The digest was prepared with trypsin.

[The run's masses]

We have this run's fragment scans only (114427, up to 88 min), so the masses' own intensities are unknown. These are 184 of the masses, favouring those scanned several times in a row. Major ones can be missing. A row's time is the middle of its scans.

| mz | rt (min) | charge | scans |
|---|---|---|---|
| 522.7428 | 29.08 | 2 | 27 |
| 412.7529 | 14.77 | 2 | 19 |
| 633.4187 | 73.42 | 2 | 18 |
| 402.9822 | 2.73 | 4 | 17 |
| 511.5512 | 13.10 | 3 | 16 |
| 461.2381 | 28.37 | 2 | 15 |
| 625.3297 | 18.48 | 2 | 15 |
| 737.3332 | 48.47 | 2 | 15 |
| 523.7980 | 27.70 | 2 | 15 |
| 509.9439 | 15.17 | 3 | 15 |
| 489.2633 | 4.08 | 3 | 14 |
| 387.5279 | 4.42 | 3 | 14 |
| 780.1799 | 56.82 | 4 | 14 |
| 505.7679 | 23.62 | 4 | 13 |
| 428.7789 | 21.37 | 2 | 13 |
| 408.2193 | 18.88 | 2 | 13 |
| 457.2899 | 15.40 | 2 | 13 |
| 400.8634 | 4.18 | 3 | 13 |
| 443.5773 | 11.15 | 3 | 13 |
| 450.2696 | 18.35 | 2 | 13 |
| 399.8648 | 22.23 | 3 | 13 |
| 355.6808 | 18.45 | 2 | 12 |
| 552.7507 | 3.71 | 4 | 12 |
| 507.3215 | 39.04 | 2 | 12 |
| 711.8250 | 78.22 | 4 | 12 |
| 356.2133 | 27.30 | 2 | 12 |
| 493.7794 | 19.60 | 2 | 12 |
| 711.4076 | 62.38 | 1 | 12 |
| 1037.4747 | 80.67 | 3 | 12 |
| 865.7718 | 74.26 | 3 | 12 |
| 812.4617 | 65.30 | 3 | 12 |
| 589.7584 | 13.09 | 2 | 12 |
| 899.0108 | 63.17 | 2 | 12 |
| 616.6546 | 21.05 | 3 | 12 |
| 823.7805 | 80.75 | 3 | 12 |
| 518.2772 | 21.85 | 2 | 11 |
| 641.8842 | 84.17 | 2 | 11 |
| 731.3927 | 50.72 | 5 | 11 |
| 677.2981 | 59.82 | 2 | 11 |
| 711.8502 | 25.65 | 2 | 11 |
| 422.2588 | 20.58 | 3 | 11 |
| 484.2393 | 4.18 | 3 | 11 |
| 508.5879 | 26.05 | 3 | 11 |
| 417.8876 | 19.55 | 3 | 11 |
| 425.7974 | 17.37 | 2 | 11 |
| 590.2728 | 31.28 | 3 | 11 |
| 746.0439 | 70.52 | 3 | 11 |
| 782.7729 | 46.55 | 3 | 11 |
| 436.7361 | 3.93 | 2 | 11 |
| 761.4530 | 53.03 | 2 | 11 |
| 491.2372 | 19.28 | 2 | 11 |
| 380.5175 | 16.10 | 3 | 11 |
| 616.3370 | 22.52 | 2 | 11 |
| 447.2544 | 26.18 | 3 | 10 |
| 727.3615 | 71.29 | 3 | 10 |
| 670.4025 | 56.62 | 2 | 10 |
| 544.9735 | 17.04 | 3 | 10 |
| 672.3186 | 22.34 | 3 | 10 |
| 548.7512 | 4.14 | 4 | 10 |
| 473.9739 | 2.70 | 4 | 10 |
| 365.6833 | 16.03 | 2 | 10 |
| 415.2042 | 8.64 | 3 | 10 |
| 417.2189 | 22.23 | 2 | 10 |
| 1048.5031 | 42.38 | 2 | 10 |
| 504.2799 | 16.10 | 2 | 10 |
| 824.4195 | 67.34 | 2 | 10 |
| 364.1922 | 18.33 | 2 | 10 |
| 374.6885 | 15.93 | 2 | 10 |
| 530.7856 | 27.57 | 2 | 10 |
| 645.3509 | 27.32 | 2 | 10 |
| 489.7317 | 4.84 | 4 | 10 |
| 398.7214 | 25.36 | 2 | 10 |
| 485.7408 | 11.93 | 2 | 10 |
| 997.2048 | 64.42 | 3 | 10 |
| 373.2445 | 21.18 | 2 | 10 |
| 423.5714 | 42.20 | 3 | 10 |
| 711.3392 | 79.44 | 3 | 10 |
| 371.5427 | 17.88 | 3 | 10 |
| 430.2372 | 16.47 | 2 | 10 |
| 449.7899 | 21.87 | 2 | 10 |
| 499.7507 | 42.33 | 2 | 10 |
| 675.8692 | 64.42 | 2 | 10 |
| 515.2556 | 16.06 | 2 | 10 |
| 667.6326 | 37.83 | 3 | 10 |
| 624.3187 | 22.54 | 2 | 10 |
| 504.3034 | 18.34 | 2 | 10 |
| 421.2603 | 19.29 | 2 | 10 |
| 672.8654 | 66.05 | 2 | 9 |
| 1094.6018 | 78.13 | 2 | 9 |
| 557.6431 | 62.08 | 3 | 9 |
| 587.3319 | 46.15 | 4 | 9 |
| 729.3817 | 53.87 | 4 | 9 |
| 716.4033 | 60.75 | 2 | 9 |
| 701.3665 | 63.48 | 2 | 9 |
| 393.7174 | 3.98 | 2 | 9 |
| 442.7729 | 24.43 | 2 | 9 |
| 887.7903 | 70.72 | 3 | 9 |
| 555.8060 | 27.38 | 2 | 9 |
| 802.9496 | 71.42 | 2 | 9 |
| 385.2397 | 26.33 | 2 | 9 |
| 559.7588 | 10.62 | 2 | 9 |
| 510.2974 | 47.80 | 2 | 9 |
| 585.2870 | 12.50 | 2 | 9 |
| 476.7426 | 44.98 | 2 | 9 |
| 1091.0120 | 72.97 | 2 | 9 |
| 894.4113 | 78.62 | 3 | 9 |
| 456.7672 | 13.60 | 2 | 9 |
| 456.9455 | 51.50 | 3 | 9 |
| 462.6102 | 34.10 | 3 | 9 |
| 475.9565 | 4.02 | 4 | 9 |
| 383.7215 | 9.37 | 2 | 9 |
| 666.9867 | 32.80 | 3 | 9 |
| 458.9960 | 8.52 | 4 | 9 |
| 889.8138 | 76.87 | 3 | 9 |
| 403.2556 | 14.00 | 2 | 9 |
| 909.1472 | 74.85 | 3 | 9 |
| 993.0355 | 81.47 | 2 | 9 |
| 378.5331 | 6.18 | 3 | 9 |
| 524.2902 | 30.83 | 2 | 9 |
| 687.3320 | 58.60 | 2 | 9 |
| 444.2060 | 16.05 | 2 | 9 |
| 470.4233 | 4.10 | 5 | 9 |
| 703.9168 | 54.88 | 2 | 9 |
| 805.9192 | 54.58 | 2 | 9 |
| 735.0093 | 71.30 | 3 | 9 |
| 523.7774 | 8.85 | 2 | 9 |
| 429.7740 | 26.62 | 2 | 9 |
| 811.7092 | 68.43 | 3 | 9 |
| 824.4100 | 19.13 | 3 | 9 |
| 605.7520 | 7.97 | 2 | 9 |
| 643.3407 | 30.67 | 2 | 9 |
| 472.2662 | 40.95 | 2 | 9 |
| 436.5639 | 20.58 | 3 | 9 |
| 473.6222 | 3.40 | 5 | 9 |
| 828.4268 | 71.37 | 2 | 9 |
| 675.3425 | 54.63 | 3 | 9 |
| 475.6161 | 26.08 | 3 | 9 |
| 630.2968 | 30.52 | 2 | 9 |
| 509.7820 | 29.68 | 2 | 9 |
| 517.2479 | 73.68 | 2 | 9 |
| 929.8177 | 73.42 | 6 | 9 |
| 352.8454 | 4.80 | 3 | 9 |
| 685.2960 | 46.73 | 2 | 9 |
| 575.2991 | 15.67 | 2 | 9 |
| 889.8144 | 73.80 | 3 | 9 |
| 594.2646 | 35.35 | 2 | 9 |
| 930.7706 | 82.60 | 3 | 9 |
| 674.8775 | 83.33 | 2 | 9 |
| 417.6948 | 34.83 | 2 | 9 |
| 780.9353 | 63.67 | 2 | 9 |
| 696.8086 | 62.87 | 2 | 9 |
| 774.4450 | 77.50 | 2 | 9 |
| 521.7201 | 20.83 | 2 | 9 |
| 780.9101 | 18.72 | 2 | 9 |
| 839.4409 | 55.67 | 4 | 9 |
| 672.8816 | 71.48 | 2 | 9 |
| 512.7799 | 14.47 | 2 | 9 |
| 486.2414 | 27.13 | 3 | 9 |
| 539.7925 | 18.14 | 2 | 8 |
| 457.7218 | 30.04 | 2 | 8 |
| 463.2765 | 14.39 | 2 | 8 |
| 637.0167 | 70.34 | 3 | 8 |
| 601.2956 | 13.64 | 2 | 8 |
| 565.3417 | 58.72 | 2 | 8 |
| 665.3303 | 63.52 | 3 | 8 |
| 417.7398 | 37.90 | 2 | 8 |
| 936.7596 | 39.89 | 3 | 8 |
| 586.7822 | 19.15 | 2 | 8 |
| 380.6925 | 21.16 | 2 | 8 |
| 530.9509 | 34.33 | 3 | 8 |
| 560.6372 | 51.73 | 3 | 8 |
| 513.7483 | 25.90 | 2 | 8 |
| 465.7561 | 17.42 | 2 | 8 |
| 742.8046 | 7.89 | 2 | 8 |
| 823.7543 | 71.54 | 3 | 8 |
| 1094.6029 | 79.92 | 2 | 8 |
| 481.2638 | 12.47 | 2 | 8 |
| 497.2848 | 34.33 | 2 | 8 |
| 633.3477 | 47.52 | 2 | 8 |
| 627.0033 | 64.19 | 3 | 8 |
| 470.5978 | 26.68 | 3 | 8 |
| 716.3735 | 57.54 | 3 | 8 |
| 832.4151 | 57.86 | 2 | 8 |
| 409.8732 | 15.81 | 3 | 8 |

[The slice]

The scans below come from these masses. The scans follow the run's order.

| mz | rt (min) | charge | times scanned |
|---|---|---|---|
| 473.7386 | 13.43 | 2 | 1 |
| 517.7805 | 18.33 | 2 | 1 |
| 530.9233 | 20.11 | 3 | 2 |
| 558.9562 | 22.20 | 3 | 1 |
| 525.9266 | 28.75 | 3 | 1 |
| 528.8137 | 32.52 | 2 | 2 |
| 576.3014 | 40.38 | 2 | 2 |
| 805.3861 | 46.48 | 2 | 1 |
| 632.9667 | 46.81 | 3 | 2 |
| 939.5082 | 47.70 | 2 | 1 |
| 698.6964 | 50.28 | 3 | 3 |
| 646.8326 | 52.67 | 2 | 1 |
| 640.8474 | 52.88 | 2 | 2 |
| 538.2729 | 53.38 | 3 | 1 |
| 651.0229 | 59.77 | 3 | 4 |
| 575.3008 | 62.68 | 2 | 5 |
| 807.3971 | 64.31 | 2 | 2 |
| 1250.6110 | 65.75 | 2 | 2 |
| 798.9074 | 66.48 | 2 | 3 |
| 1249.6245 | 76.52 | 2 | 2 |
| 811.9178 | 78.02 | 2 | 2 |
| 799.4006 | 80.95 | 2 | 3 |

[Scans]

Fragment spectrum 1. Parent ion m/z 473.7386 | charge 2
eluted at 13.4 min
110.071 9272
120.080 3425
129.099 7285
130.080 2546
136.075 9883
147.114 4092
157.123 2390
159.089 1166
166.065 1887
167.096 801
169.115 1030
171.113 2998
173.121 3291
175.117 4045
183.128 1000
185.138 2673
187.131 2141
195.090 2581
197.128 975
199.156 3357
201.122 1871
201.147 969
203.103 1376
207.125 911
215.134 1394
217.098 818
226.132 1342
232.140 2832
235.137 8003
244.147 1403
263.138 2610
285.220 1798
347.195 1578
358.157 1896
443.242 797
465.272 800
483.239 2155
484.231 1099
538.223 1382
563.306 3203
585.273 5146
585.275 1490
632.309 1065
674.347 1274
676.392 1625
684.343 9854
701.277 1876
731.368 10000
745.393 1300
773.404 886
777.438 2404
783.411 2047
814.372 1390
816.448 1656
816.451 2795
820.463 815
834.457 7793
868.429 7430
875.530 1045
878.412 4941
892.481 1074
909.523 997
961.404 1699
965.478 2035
Call: YVVTHDGR (prob. 0.99)
Peak labels:
mz,ion
110.071,immonium H
136.075,immonium Y
175.117,y1
232.140,y2
263.138,b2
484.231,y4
585.275,y5
684.343,y6
783.411,y7

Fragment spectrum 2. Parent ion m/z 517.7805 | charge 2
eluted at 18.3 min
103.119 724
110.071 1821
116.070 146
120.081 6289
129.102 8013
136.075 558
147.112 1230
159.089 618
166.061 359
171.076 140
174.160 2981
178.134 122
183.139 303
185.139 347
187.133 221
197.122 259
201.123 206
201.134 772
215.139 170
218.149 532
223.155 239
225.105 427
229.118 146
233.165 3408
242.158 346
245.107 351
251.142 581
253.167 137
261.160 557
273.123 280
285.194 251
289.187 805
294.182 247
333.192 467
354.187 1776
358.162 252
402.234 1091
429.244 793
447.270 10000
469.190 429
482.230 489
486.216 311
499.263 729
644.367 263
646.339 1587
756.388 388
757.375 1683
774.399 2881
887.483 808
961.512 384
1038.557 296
Call: FLQDEIAAK (prob. 0.99)
Peak labels:
mz,ion
120.081,immonium F
129.102,y1-H2O
147.112,y1
201.123,y2-NH3
218.149,y2
233.165,a2
261.160,b2
289.187,y3
358.162,internal DEI
486.216,internal LQDE
646.339,y6
756.388,y7-H2O
757.375,y7-NH3
774.399,y7
887.483,y8

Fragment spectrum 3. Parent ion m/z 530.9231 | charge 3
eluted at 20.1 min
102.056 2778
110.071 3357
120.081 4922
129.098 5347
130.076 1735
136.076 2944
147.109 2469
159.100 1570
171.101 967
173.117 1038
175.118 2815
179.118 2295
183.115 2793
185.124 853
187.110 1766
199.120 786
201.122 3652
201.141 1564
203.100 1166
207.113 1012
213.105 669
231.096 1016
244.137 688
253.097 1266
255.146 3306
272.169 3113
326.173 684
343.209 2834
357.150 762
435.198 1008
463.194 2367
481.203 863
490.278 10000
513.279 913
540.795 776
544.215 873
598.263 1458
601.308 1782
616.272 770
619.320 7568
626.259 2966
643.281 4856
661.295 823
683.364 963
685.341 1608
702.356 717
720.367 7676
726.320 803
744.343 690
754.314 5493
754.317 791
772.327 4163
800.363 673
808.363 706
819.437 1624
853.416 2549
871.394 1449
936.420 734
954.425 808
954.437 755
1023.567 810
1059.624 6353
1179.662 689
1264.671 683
Call: EVDHYQVTEFAPR (prob. 0.99)
Peak labels:
mz,ion
102.056,a1
110.071,immonium H
120.081,immonium F
136.076,immonium Y
175.118,y1
201.122,a2
231.096,internal TE
255.146,y2-NH3
272.169,y2
343.209,y3
463.194,b4-H2O
481.203,b4
490.278,y4
544.215,internal DHYQ
601.308,y5-H2O
616.272,b10-NH3^2
619.320,y5
626.259,b5-H2O
702.356,y6-H2O
720.367,y6
754.314,b6-H2O
772.327,b6
819.437,y7
871.394,b7
954.437,b8-H2O

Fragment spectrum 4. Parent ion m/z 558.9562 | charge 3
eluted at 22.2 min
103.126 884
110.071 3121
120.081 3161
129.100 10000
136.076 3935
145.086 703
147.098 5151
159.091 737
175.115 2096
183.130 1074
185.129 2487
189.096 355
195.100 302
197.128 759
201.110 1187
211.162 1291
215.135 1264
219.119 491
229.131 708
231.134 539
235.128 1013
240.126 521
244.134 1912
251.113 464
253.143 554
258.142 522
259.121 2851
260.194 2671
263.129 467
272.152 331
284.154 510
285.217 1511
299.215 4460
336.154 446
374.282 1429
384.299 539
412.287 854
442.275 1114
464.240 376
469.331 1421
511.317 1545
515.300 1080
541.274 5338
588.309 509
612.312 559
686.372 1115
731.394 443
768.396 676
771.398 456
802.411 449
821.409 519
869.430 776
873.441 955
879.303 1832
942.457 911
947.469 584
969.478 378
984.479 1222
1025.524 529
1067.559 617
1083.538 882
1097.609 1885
Call: GVTAYVVDTGVNVDHK via the M+1 peak (prob. 0.70); something unlisted (prob. 0.30)
Peak labels:
mz,ion
110.071,immonium H
129.100,a2
136.076,immonium Y
258.142,b3
336.154,internal TAY
612.312,y5
768.396,y7
869.430,y8
984.479,y9
1083.538,y10

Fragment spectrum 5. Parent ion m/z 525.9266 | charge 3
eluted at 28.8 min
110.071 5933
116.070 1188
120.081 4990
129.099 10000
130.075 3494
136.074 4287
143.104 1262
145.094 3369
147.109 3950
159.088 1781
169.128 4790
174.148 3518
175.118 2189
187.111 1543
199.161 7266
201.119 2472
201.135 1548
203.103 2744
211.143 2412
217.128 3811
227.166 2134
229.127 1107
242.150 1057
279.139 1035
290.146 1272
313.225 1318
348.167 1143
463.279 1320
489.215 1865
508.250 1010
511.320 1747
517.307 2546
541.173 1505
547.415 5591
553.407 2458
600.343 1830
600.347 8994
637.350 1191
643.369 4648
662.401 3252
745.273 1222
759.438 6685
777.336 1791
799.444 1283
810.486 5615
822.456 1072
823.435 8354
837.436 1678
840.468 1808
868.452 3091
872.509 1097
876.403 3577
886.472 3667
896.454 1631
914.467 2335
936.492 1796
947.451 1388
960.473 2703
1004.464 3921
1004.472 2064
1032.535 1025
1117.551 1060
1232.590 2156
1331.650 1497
Call: LMVDIGAVDEKDDR (prob. 0.90)
Peak labels:
mz,ion
175.118,y1
290.146,y2
777.336,y6
799.444,b8
876.403,y7
886.472,a9
896.454,b9-H2O
914.467,b9
947.451,y8
1004.464,y9
1117.551,y10
1232.590,y11
1331.650,y12

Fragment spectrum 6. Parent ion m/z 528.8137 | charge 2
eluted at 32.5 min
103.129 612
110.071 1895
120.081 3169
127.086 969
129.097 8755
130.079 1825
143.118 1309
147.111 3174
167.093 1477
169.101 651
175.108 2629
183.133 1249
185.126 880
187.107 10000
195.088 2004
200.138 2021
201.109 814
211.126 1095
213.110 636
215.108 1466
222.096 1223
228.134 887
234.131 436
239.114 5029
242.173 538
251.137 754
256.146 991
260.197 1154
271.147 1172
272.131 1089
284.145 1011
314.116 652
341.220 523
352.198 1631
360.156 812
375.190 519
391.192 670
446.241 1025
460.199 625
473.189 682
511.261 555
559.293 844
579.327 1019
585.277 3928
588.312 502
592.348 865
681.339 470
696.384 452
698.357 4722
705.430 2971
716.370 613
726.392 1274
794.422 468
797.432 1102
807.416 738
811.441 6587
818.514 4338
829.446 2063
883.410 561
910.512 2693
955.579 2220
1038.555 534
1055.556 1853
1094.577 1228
Call: THILNFALK (prob. 0.99)
Peak labels:
mz,ion
110.071,immonium H
120.081,immonium F
147.111,y1
239.114,b2
260.197,y2
341.220,internal ILN
352.198,b3
446.241,internal LNFA
579.327,b5
592.348,y5
705.430,y6
726.392,b6
797.432,b7
818.514,y7
910.512,b8
955.579,y8

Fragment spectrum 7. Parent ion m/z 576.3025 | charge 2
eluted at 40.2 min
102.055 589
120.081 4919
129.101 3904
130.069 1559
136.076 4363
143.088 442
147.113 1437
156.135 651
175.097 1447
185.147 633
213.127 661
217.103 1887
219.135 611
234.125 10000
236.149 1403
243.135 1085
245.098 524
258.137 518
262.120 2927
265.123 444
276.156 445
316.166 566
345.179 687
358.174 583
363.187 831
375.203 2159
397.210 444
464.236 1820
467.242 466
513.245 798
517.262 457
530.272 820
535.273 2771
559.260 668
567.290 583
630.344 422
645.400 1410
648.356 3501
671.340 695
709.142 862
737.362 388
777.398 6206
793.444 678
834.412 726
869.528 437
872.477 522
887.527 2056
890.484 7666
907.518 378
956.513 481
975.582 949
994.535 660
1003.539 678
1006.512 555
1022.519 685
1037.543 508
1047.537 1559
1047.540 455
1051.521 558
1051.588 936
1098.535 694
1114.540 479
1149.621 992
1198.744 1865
Call: NFLELATESK (prob. 0.99)
Peak labels:
mz,ion
102.055,immonium E
120.081,immonium F
129.101,y1-H2O
147.113,y1
234.125,a2
243.135,internal LE
262.120,b2
316.166,y6-NH3^2
345.179,y3-H2O
358.174,b3-NH3
363.187,y3
375.203,b3
464.236,y4
517.262,y5-H2O
535.273,y5
630.344,y6-H2O
648.356,y6
671.340,b6-NH3
777.398,y7
872.477,y8-H2O
890.484,y8
1037.543,y9

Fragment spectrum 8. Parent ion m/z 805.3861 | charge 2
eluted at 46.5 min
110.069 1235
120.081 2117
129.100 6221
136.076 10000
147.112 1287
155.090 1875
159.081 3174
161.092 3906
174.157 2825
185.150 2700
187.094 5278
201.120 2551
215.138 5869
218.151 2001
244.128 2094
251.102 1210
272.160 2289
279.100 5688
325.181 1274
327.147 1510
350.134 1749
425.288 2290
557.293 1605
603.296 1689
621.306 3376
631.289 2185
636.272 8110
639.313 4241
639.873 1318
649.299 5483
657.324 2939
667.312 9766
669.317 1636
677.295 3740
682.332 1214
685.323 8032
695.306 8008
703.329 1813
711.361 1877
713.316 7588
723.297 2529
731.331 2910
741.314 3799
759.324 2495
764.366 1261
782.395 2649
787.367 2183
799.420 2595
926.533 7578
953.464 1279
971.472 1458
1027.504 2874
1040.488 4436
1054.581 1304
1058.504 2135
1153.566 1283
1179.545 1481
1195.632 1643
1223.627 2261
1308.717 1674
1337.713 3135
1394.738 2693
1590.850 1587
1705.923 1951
Call: VLENTEIGDSIYDAA (prob. 0.85); something unlisted (prob. 0.15)
Peak labels:
mz,ion
136.076,immonium Y
161.092,y2
557.293,b5
782.395,b7-NH3
799.420,b7
953.464,b9-H2O
971.472,b9
1040.488,b10-H2O
1058.504,b10
1153.566,b11-H2O

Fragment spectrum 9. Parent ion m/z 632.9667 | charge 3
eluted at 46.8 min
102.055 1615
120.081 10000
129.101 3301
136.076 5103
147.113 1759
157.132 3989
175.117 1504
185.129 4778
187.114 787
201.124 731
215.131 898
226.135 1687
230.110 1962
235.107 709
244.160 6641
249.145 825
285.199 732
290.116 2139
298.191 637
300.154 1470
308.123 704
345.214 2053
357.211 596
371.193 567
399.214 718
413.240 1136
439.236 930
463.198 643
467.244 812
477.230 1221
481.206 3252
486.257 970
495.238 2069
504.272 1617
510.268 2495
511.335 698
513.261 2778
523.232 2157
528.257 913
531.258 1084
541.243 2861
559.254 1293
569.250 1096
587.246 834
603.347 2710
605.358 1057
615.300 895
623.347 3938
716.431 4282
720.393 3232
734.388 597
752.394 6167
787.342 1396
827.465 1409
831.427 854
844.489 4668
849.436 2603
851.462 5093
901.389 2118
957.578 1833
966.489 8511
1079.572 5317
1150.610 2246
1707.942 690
Call: DKLEEGDNFEDFLTPK (prob. 0.99)
Peak labels:
mz,ion
102.055,immonium E
120.081,immonium F
129.101,y1-H2O
147.113,y1
345.214,y3
357.211,b3
486.257,b4
615.300,b5
720.393,y6
787.342,b7
831.427,y7-H2O
849.436,y7
901.389,b8
Likely co-fragmented peptide: LALDVEIATYR [z=2] - b2 185.129, b4 413.240, y4 510.268, y5 623.347, y6 752.394, y7 851.462, y8 966.489, y9 1079.572, y10 1150.610

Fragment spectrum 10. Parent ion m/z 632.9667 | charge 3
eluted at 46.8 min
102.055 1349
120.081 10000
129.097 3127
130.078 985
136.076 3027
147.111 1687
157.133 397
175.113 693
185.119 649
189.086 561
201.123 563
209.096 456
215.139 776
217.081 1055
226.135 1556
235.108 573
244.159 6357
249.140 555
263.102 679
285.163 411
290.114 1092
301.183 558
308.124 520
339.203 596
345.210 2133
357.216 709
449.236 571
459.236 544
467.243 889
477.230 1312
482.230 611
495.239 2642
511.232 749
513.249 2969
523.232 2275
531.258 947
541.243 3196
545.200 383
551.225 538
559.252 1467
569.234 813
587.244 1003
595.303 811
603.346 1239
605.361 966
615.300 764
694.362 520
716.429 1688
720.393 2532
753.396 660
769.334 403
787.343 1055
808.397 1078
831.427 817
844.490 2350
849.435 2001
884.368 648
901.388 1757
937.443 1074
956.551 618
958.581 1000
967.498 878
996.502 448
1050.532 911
Same precursor as scan 9 and at about the same time. Recurring here: that scan's b3, b5, b7, b8, y1, y3, y6 and y7.
Call: DKLEEGDNFEDFLTPK (prob. 0.99)
Peak labels:
mz,ion
102.055,immonium E
120.081,immonium F
147.111,y1
339.203,b3-H2O
345.210,y3
357.216,b3
477.230,internal DFLT
605.361,y5
615.300,b5
720.393,y6
769.334,b7-H2O
787.343,b7
831.427,y7-H2O
849.435,y7
884.368,b8-NH3
901.388,b8
996.502,y8

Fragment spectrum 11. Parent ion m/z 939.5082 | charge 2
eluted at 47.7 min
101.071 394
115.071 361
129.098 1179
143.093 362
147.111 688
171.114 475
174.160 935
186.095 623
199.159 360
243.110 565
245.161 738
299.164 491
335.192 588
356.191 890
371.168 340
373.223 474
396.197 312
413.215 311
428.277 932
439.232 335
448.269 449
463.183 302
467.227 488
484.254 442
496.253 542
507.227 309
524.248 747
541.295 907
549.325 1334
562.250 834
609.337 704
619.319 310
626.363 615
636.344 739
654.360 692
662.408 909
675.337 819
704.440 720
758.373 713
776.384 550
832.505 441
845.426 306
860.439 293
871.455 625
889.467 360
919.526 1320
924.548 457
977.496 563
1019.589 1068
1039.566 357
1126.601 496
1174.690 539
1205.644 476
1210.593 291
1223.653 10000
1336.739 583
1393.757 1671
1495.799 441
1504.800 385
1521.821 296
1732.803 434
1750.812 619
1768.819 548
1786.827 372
Call: LGGQQGLPSDYVITLSTK via the M+1 peak (prob. 0.99)
Peak labels:
mz,ion
101.071,immonium Q
147.111,y1
171.114,b2
243.110,internal GGQ
335.192,y3
356.191,b4
371.168,internal GGQQ
463.183,internal PSDY
467.227,b5-NH3
484.254,b5
524.248,b6-NH3
549.325,y5
562.250,internal PSDYV
626.363,a7
636.344,b7-H2O
654.360,b7
662.408,y6
675.337,internal PSDYVI
924.548,y8
1039.566,y9
1126.601,y10
1205.644,y11-H2O
1223.653,y11
1336.739,y12
1393.757,y13
1504.800,y14-NH3
1521.821,y14

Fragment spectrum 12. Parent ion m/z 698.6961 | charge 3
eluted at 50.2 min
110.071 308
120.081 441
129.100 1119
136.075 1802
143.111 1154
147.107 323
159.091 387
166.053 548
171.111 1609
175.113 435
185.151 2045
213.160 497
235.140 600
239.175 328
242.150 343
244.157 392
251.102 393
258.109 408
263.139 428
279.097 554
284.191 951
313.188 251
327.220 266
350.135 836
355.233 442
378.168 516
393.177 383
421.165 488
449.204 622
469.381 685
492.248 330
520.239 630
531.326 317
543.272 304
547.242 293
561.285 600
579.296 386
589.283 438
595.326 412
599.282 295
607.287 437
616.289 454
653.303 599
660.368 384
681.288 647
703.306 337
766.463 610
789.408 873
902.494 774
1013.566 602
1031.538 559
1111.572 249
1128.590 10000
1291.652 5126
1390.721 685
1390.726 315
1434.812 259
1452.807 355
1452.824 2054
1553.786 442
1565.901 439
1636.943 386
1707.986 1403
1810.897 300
Call: VAIAADYVYPEIEELKDR (prob. 0.99)
Peak labels:
mz,ion
136.075,immonium Y
171.111,b2
251.102,internal DY-CO
258.109,internal AAD
263.139,internal YV
279.097,internal DY
350.135,internal ADY
355.233,b4
378.168,internal DYV
449.204,internal ADYV
531.326,y4
660.368,y5
789.408,y6
902.494,y7
1031.538,y8
1111.572,y9-NH3
1128.590,y9
1291.652,y10
1390.721,y11
1553.786,y12
1810.897,y15

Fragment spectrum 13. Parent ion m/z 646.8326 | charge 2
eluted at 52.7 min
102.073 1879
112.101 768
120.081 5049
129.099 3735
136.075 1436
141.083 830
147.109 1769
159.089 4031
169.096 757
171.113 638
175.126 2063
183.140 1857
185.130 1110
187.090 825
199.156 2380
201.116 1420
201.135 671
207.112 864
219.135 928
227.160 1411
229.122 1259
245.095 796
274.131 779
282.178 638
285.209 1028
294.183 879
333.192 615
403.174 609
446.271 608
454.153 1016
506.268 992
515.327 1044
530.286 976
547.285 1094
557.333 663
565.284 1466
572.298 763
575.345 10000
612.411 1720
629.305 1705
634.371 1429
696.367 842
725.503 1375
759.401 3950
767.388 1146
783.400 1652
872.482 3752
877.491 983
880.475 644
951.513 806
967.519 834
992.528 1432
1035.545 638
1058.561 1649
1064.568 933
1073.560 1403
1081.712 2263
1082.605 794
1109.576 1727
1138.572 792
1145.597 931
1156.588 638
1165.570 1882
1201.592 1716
Call: FSWLEDQLVR (prob. 0.99)
Peak labels:
mz,ion
120.081,immonium F
159.089,immonium W
207.112,a2
403.174,b3-H2O
515.327,y4
759.401,y6
872.482,y7
1058.561,y8
1145.597,y9

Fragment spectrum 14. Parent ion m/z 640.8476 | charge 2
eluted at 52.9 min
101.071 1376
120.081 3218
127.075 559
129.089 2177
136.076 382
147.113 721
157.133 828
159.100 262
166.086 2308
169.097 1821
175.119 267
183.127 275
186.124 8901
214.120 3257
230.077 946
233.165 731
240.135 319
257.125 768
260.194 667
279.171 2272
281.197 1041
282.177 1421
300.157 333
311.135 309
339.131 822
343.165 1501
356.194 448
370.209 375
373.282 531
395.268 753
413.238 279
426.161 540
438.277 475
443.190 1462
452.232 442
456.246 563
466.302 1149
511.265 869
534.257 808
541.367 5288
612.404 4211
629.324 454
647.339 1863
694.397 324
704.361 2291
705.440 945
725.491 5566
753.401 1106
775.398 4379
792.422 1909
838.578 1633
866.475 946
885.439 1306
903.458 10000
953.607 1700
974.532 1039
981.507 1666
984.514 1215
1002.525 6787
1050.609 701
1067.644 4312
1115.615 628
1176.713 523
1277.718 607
Call: KFEEIGAQVLF (prob. 0.99)
Peak labels:
mz,ion
101.071,immonium Q
120.081,immonium F
166.086,y1
257.125,internal GAQ
279.171,y2
300.157,internal EIG
356.194,internal GAQV
370.209,internal IGAQ
452.232,b8^2
534.257,b4
629.324,b5-H2O
647.339,b5
704.361,b6
775.398,b7
885.439,b8-H2O
903.458,b8
974.532,a9
984.514,b9-H2O
1002.525,b9
1115.615,b10

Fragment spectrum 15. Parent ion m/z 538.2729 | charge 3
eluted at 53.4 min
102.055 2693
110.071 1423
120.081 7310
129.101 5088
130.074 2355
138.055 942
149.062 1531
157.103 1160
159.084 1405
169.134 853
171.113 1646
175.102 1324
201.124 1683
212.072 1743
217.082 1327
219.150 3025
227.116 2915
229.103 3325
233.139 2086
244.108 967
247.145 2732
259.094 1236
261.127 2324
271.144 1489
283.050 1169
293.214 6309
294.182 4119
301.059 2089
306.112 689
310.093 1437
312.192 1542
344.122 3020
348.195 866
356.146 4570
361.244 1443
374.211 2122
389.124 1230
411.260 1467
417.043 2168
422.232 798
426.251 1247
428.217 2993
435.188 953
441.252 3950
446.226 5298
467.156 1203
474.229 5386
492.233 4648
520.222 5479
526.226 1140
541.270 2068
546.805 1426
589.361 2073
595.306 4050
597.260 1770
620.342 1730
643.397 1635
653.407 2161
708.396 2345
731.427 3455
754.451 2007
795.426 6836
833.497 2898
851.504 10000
Call: NNDISAM[Oxidation]PTLVFFK (prob. 0.90)
Peak labels:
mz,ion
120.081,immonium F
129.101,y1-H2O
294.182,y2
306.112,internal SAM[Oxidation]
312.192,internal PTL
344.122,b3
411.260,internal PTLV
426.251,y7^2
441.252,y3
526.226,b5-H2O
597.260,b6-H2O
653.407,y5
754.451,y6
833.497,y7-H2O
851.504,y7

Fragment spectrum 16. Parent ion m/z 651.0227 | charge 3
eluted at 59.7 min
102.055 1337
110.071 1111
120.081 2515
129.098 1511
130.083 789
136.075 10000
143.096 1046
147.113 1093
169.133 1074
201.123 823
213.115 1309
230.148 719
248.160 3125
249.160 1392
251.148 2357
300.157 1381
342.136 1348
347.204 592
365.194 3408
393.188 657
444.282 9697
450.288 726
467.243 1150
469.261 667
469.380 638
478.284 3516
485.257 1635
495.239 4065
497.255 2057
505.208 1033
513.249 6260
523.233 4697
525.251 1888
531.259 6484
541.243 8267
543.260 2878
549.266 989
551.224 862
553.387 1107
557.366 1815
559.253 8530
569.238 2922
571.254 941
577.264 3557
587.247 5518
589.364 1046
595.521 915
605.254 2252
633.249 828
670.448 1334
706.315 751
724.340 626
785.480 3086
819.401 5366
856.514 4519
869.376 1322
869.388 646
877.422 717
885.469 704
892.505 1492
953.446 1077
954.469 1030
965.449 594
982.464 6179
Call: LHNIPDEYLADLLPVTK (prob. 0.99)
Peak labels:
mz,ion
102.055,immonium E
110.071,immonium H
136.075,immonium Y
147.113,y1
230.148,y2-H2O
248.160,y2
251.148,b2
300.157,internal LAD
365.194,b3
444.282,y4
557.366,y5
670.448,y6
785.480,y7
819.401,b7
856.514,y8
954.469,a8
982.464,b8

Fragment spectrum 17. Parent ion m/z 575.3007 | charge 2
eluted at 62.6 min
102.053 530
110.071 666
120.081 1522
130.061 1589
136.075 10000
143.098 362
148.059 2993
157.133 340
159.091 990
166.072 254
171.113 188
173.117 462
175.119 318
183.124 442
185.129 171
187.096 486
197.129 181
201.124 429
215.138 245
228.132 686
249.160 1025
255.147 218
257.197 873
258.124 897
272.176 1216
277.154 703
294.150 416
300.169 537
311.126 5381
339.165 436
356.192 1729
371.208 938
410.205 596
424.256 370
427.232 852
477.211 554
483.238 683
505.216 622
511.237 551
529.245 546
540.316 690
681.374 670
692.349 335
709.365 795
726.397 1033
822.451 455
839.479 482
Call: LNQLAWIYE (prob. 0.98)
Peak labels:
mz,ion
136.075,immonium Y
148.059,y1
157.133,internal LA-CO
159.091,immonium W
185.129,internal LA
228.132,b2
249.160,internal IY-CO
258.124,internal AW
272.176,internal WI-CO
277.154,internal IY
300.169,internal WI
311.126,y2
339.165,b3-NH3
356.192,b3
371.208,internal LAW
427.232,internal NQLA
540.316,b5
709.365,b6-NH3
726.397,b6
822.451,b7-NH3
839.479,b7

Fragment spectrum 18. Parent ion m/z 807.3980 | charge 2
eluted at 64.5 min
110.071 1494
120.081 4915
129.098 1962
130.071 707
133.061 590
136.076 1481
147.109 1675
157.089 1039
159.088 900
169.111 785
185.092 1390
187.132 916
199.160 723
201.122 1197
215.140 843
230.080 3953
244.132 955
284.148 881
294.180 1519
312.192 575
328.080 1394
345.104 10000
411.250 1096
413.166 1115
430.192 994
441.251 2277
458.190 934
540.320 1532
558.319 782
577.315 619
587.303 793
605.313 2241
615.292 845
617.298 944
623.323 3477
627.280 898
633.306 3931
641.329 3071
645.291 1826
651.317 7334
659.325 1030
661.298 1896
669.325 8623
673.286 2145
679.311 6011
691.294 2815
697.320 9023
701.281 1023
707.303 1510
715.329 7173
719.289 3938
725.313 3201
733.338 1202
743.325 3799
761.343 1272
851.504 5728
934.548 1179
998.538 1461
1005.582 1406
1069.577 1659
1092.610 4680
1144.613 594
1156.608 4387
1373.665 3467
Against scan 15, the neutral mass is about 0.98 Da heavier. Recurring here: scan 15's y2, y3 and y7. Moved by the same mass: that scan's b3 to 345.104.
Call: NN[Deamidated]DISAM[Oxidation]PTLVFFK (prob. 0.65); N[Deamidated]NDISAM[Oxidation]PTLVFFK (prob. 0.35)
Peak labels under the best match:
mz,ion
120.081,immonium F
230.080,b2
294.180,y2
312.192,internal PTL
328.080,b3-NH3
345.104,b3
430.192,a4
441.251,y3
458.190,b4
540.320,y4
851.504,y7
934.548,y8-CH4SO
998.538,y8
1005.582,y9-CH4SO
1069.577,y9
1092.610,y10-CH4SO
1156.608,y10

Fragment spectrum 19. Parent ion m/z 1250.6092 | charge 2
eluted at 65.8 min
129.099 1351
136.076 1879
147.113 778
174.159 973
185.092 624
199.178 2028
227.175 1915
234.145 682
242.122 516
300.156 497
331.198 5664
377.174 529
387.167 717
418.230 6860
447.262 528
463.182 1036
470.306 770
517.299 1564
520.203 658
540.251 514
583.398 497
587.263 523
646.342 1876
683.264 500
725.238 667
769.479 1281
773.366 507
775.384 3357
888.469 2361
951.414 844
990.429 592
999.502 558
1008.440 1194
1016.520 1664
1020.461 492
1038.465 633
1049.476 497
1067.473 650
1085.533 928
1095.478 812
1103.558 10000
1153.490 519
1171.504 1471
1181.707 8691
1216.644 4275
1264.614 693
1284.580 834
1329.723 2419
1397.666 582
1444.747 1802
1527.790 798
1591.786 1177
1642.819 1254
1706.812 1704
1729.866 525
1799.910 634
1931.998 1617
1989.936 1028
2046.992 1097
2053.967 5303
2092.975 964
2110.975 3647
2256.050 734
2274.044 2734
Call: LLYGPSYDM[Oxidation]DLISQIEEVSPSK (prob. 0.99)
Peak labels:
mz,ion
136.076,immonium Y
147.113,y1
185.092,internal PS
199.178,a2
227.175,b2
234.145,y2
331.198,y3
418.230,y4
447.262,b4
463.182,internal PSYD
517.299,y5
646.342,y6
775.384,y7
888.469,y8
999.502,y9-NH3
1016.520,y9
1038.465,b9-H2O
1103.558,y10
1153.490,b10-H2O
1171.504,b10
1216.644,y11
1284.580,b11
1329.723,y12
1397.666,b12
1444.747,y13
1527.790,y14-CH4SO
1591.786,y14
1642.819,y15-CH4SO
1706.812,y15
2046.992,y19-CH4SO
2053.967,y18
2092.975,y19-H2O
2110.975,y19
2256.050,y20-H2O
2274.044,y20

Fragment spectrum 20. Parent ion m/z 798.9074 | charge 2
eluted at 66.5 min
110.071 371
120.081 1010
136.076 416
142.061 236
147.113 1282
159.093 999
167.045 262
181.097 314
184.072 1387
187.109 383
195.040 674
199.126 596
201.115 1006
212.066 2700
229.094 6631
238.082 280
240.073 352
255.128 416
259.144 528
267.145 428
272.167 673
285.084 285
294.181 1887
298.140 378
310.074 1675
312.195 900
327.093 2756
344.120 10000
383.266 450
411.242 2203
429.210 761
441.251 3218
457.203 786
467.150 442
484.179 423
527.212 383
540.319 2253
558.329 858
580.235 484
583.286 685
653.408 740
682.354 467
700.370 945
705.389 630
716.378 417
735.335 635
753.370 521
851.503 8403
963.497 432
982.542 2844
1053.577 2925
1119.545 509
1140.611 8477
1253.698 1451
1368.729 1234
Compared with scan 15, this peptide measures about 16.00 Da lighter. Recurring here: that scan's b3, y2, y3, y5 and y7.
Call: NNDISAMPTLVFFK (prob. 0.99)
Peak labels:
mz,ion
120.081,immonium F
147.113,y1
212.066,b2-NH3
229.094,b2
294.181,y2
327.093,b3-NH3
344.120,b3
429.210,a4
441.251,y3
457.203,b4
527.212,b5-NH3
540.319,y4
558.329,internal PTLVF
653.408,y5
851.503,y7
982.542,y8
1053.577,y9
1140.611,y10
1253.698,y11
1368.729,y12

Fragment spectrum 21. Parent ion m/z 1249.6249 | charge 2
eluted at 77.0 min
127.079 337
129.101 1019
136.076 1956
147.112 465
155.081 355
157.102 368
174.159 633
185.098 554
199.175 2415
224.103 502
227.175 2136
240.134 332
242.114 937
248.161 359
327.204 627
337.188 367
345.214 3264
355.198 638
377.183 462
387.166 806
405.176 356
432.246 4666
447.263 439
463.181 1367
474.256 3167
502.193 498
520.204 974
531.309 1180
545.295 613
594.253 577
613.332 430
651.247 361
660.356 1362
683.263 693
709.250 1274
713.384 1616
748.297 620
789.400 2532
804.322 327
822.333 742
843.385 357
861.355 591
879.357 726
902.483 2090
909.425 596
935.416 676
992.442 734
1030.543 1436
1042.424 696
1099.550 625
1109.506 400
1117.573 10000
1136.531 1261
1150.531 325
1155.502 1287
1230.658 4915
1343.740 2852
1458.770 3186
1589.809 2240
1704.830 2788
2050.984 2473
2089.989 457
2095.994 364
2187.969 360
Call: unidentified

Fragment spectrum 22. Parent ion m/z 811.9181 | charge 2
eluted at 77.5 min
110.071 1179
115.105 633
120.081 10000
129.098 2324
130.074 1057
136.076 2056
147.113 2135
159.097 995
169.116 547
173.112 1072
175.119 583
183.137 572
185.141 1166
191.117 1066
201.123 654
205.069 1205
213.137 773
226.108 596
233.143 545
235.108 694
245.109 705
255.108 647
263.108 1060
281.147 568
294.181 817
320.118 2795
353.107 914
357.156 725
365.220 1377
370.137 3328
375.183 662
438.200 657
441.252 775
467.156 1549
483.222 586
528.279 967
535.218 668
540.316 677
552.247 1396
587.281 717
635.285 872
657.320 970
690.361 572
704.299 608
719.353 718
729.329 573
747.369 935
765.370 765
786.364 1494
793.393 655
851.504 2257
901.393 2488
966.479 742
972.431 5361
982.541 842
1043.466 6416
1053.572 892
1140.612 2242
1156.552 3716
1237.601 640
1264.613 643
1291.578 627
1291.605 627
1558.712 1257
Against scan 20, this peptide measures about 26.02 Da heavier. Recurring here: scan 20's y1, y2, y3, y4, y7, y8, y9 and y10. Moved by the same mass: that scan's b2 to 255.108, b3 to 370.137, b4 to 483.222.
Call: [Delta:H(2)C(2)]-NNDISAMPTLVFFK (prob. 0.85); something unlisted (prob. 0.15)
Peak labels:
mz,ion
120.081,immonium F
147.113,y1
255.108,b2
294.181,y2
353.107,b3-NH3
370.137,b3
441.252,y3
483.222,b4
540.316,y4
552.247,b5-H2O
851.504,y7
982.541,y8
1053.572,y9
1140.612,y10

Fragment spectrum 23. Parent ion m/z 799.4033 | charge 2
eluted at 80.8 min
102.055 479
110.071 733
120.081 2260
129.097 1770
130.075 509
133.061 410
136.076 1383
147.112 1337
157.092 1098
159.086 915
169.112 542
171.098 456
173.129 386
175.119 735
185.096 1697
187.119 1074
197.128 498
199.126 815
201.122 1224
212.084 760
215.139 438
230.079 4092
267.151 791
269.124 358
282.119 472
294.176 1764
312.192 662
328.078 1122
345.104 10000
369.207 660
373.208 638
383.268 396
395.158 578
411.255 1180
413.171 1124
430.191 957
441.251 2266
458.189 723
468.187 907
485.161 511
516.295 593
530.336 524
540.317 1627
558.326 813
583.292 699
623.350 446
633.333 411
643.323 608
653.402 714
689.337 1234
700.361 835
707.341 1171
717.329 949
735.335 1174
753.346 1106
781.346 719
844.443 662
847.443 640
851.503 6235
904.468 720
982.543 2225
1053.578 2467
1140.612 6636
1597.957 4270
Relative to scan 20, this peptide measures about 0.99 Da heavier. Recurring here: scan 20's y1, y3, y4, y5, y7, y8, y9 and y10. Moved by the same mass: that scan's b2 to 230.079, b3 to 345.104, b4 to 458.189.
Call: NN[Deamidated]DISAMPTLVFFK (prob. 0.60); N[Deamidated]NDISAMPTLVFFK (prob. 0.35)
Peak labels under the best match:
mz,ion
120.081,immonium F
147.112,y1
173.129,internal IS-CO
197.128,internal TL-H2O
201.122,internal IS
215.139,internal TL
230.079,b2
312.192,internal PTL
328.078,b3-NH3
345.104,b3
430.191,a4
441.251,y3
458.189,b4
540.317,y4
558.326,internal PTLVF
653.402,y5
851.503,y7
982.543,y8
1053.578,y9
1140.612,y10

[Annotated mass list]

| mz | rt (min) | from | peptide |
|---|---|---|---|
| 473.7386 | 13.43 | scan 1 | YVVTHDGR |
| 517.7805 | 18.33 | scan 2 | FLQDEIAAK |
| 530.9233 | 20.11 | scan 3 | EVDHYQVTEFAPR |
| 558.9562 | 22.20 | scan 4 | GVTAYVVDTGVNVDHK via the M+1 peak (uncertain) |
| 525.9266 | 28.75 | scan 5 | LMVDIGAVDEKDDR |
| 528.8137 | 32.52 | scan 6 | THILNFALK |
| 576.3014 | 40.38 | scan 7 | NFLELATESK |
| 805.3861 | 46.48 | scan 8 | VLENTEIGDSIYDAA |
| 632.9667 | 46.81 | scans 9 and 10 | DKLEEGDNFEDFLTPK |
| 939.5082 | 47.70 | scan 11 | LGGQQGLPSDYVITLSTK via the M+1 peak |
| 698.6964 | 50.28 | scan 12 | VAIAADYVYPEIEELKDR |
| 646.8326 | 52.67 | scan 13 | FSWLEDQLVR |
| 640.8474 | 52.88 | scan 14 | KFEEIGAQVLF |
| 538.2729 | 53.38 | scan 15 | NNDISAM[Oxidation]PTLVFFK |
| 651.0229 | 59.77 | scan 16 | LHNIPDEYLADLLPVTK |
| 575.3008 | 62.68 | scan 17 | LNQLAWIYE |
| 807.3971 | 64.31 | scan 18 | NN[Deamidated]DISAM[Oxidation]PTLVFFK (site uncertain) |
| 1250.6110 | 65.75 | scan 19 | LLYGPSYDM[Oxidation]DLISQIEEVSPSK |
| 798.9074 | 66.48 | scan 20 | NNDISAMPTLVFFK |
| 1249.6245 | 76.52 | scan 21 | unknown |
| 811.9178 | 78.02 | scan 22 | [Delta:H(2)C(2)]-NNDISAMPTLVFFK |
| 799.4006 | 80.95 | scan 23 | NN[Deamidated]DISAMPTLVFFK (site uncertain) |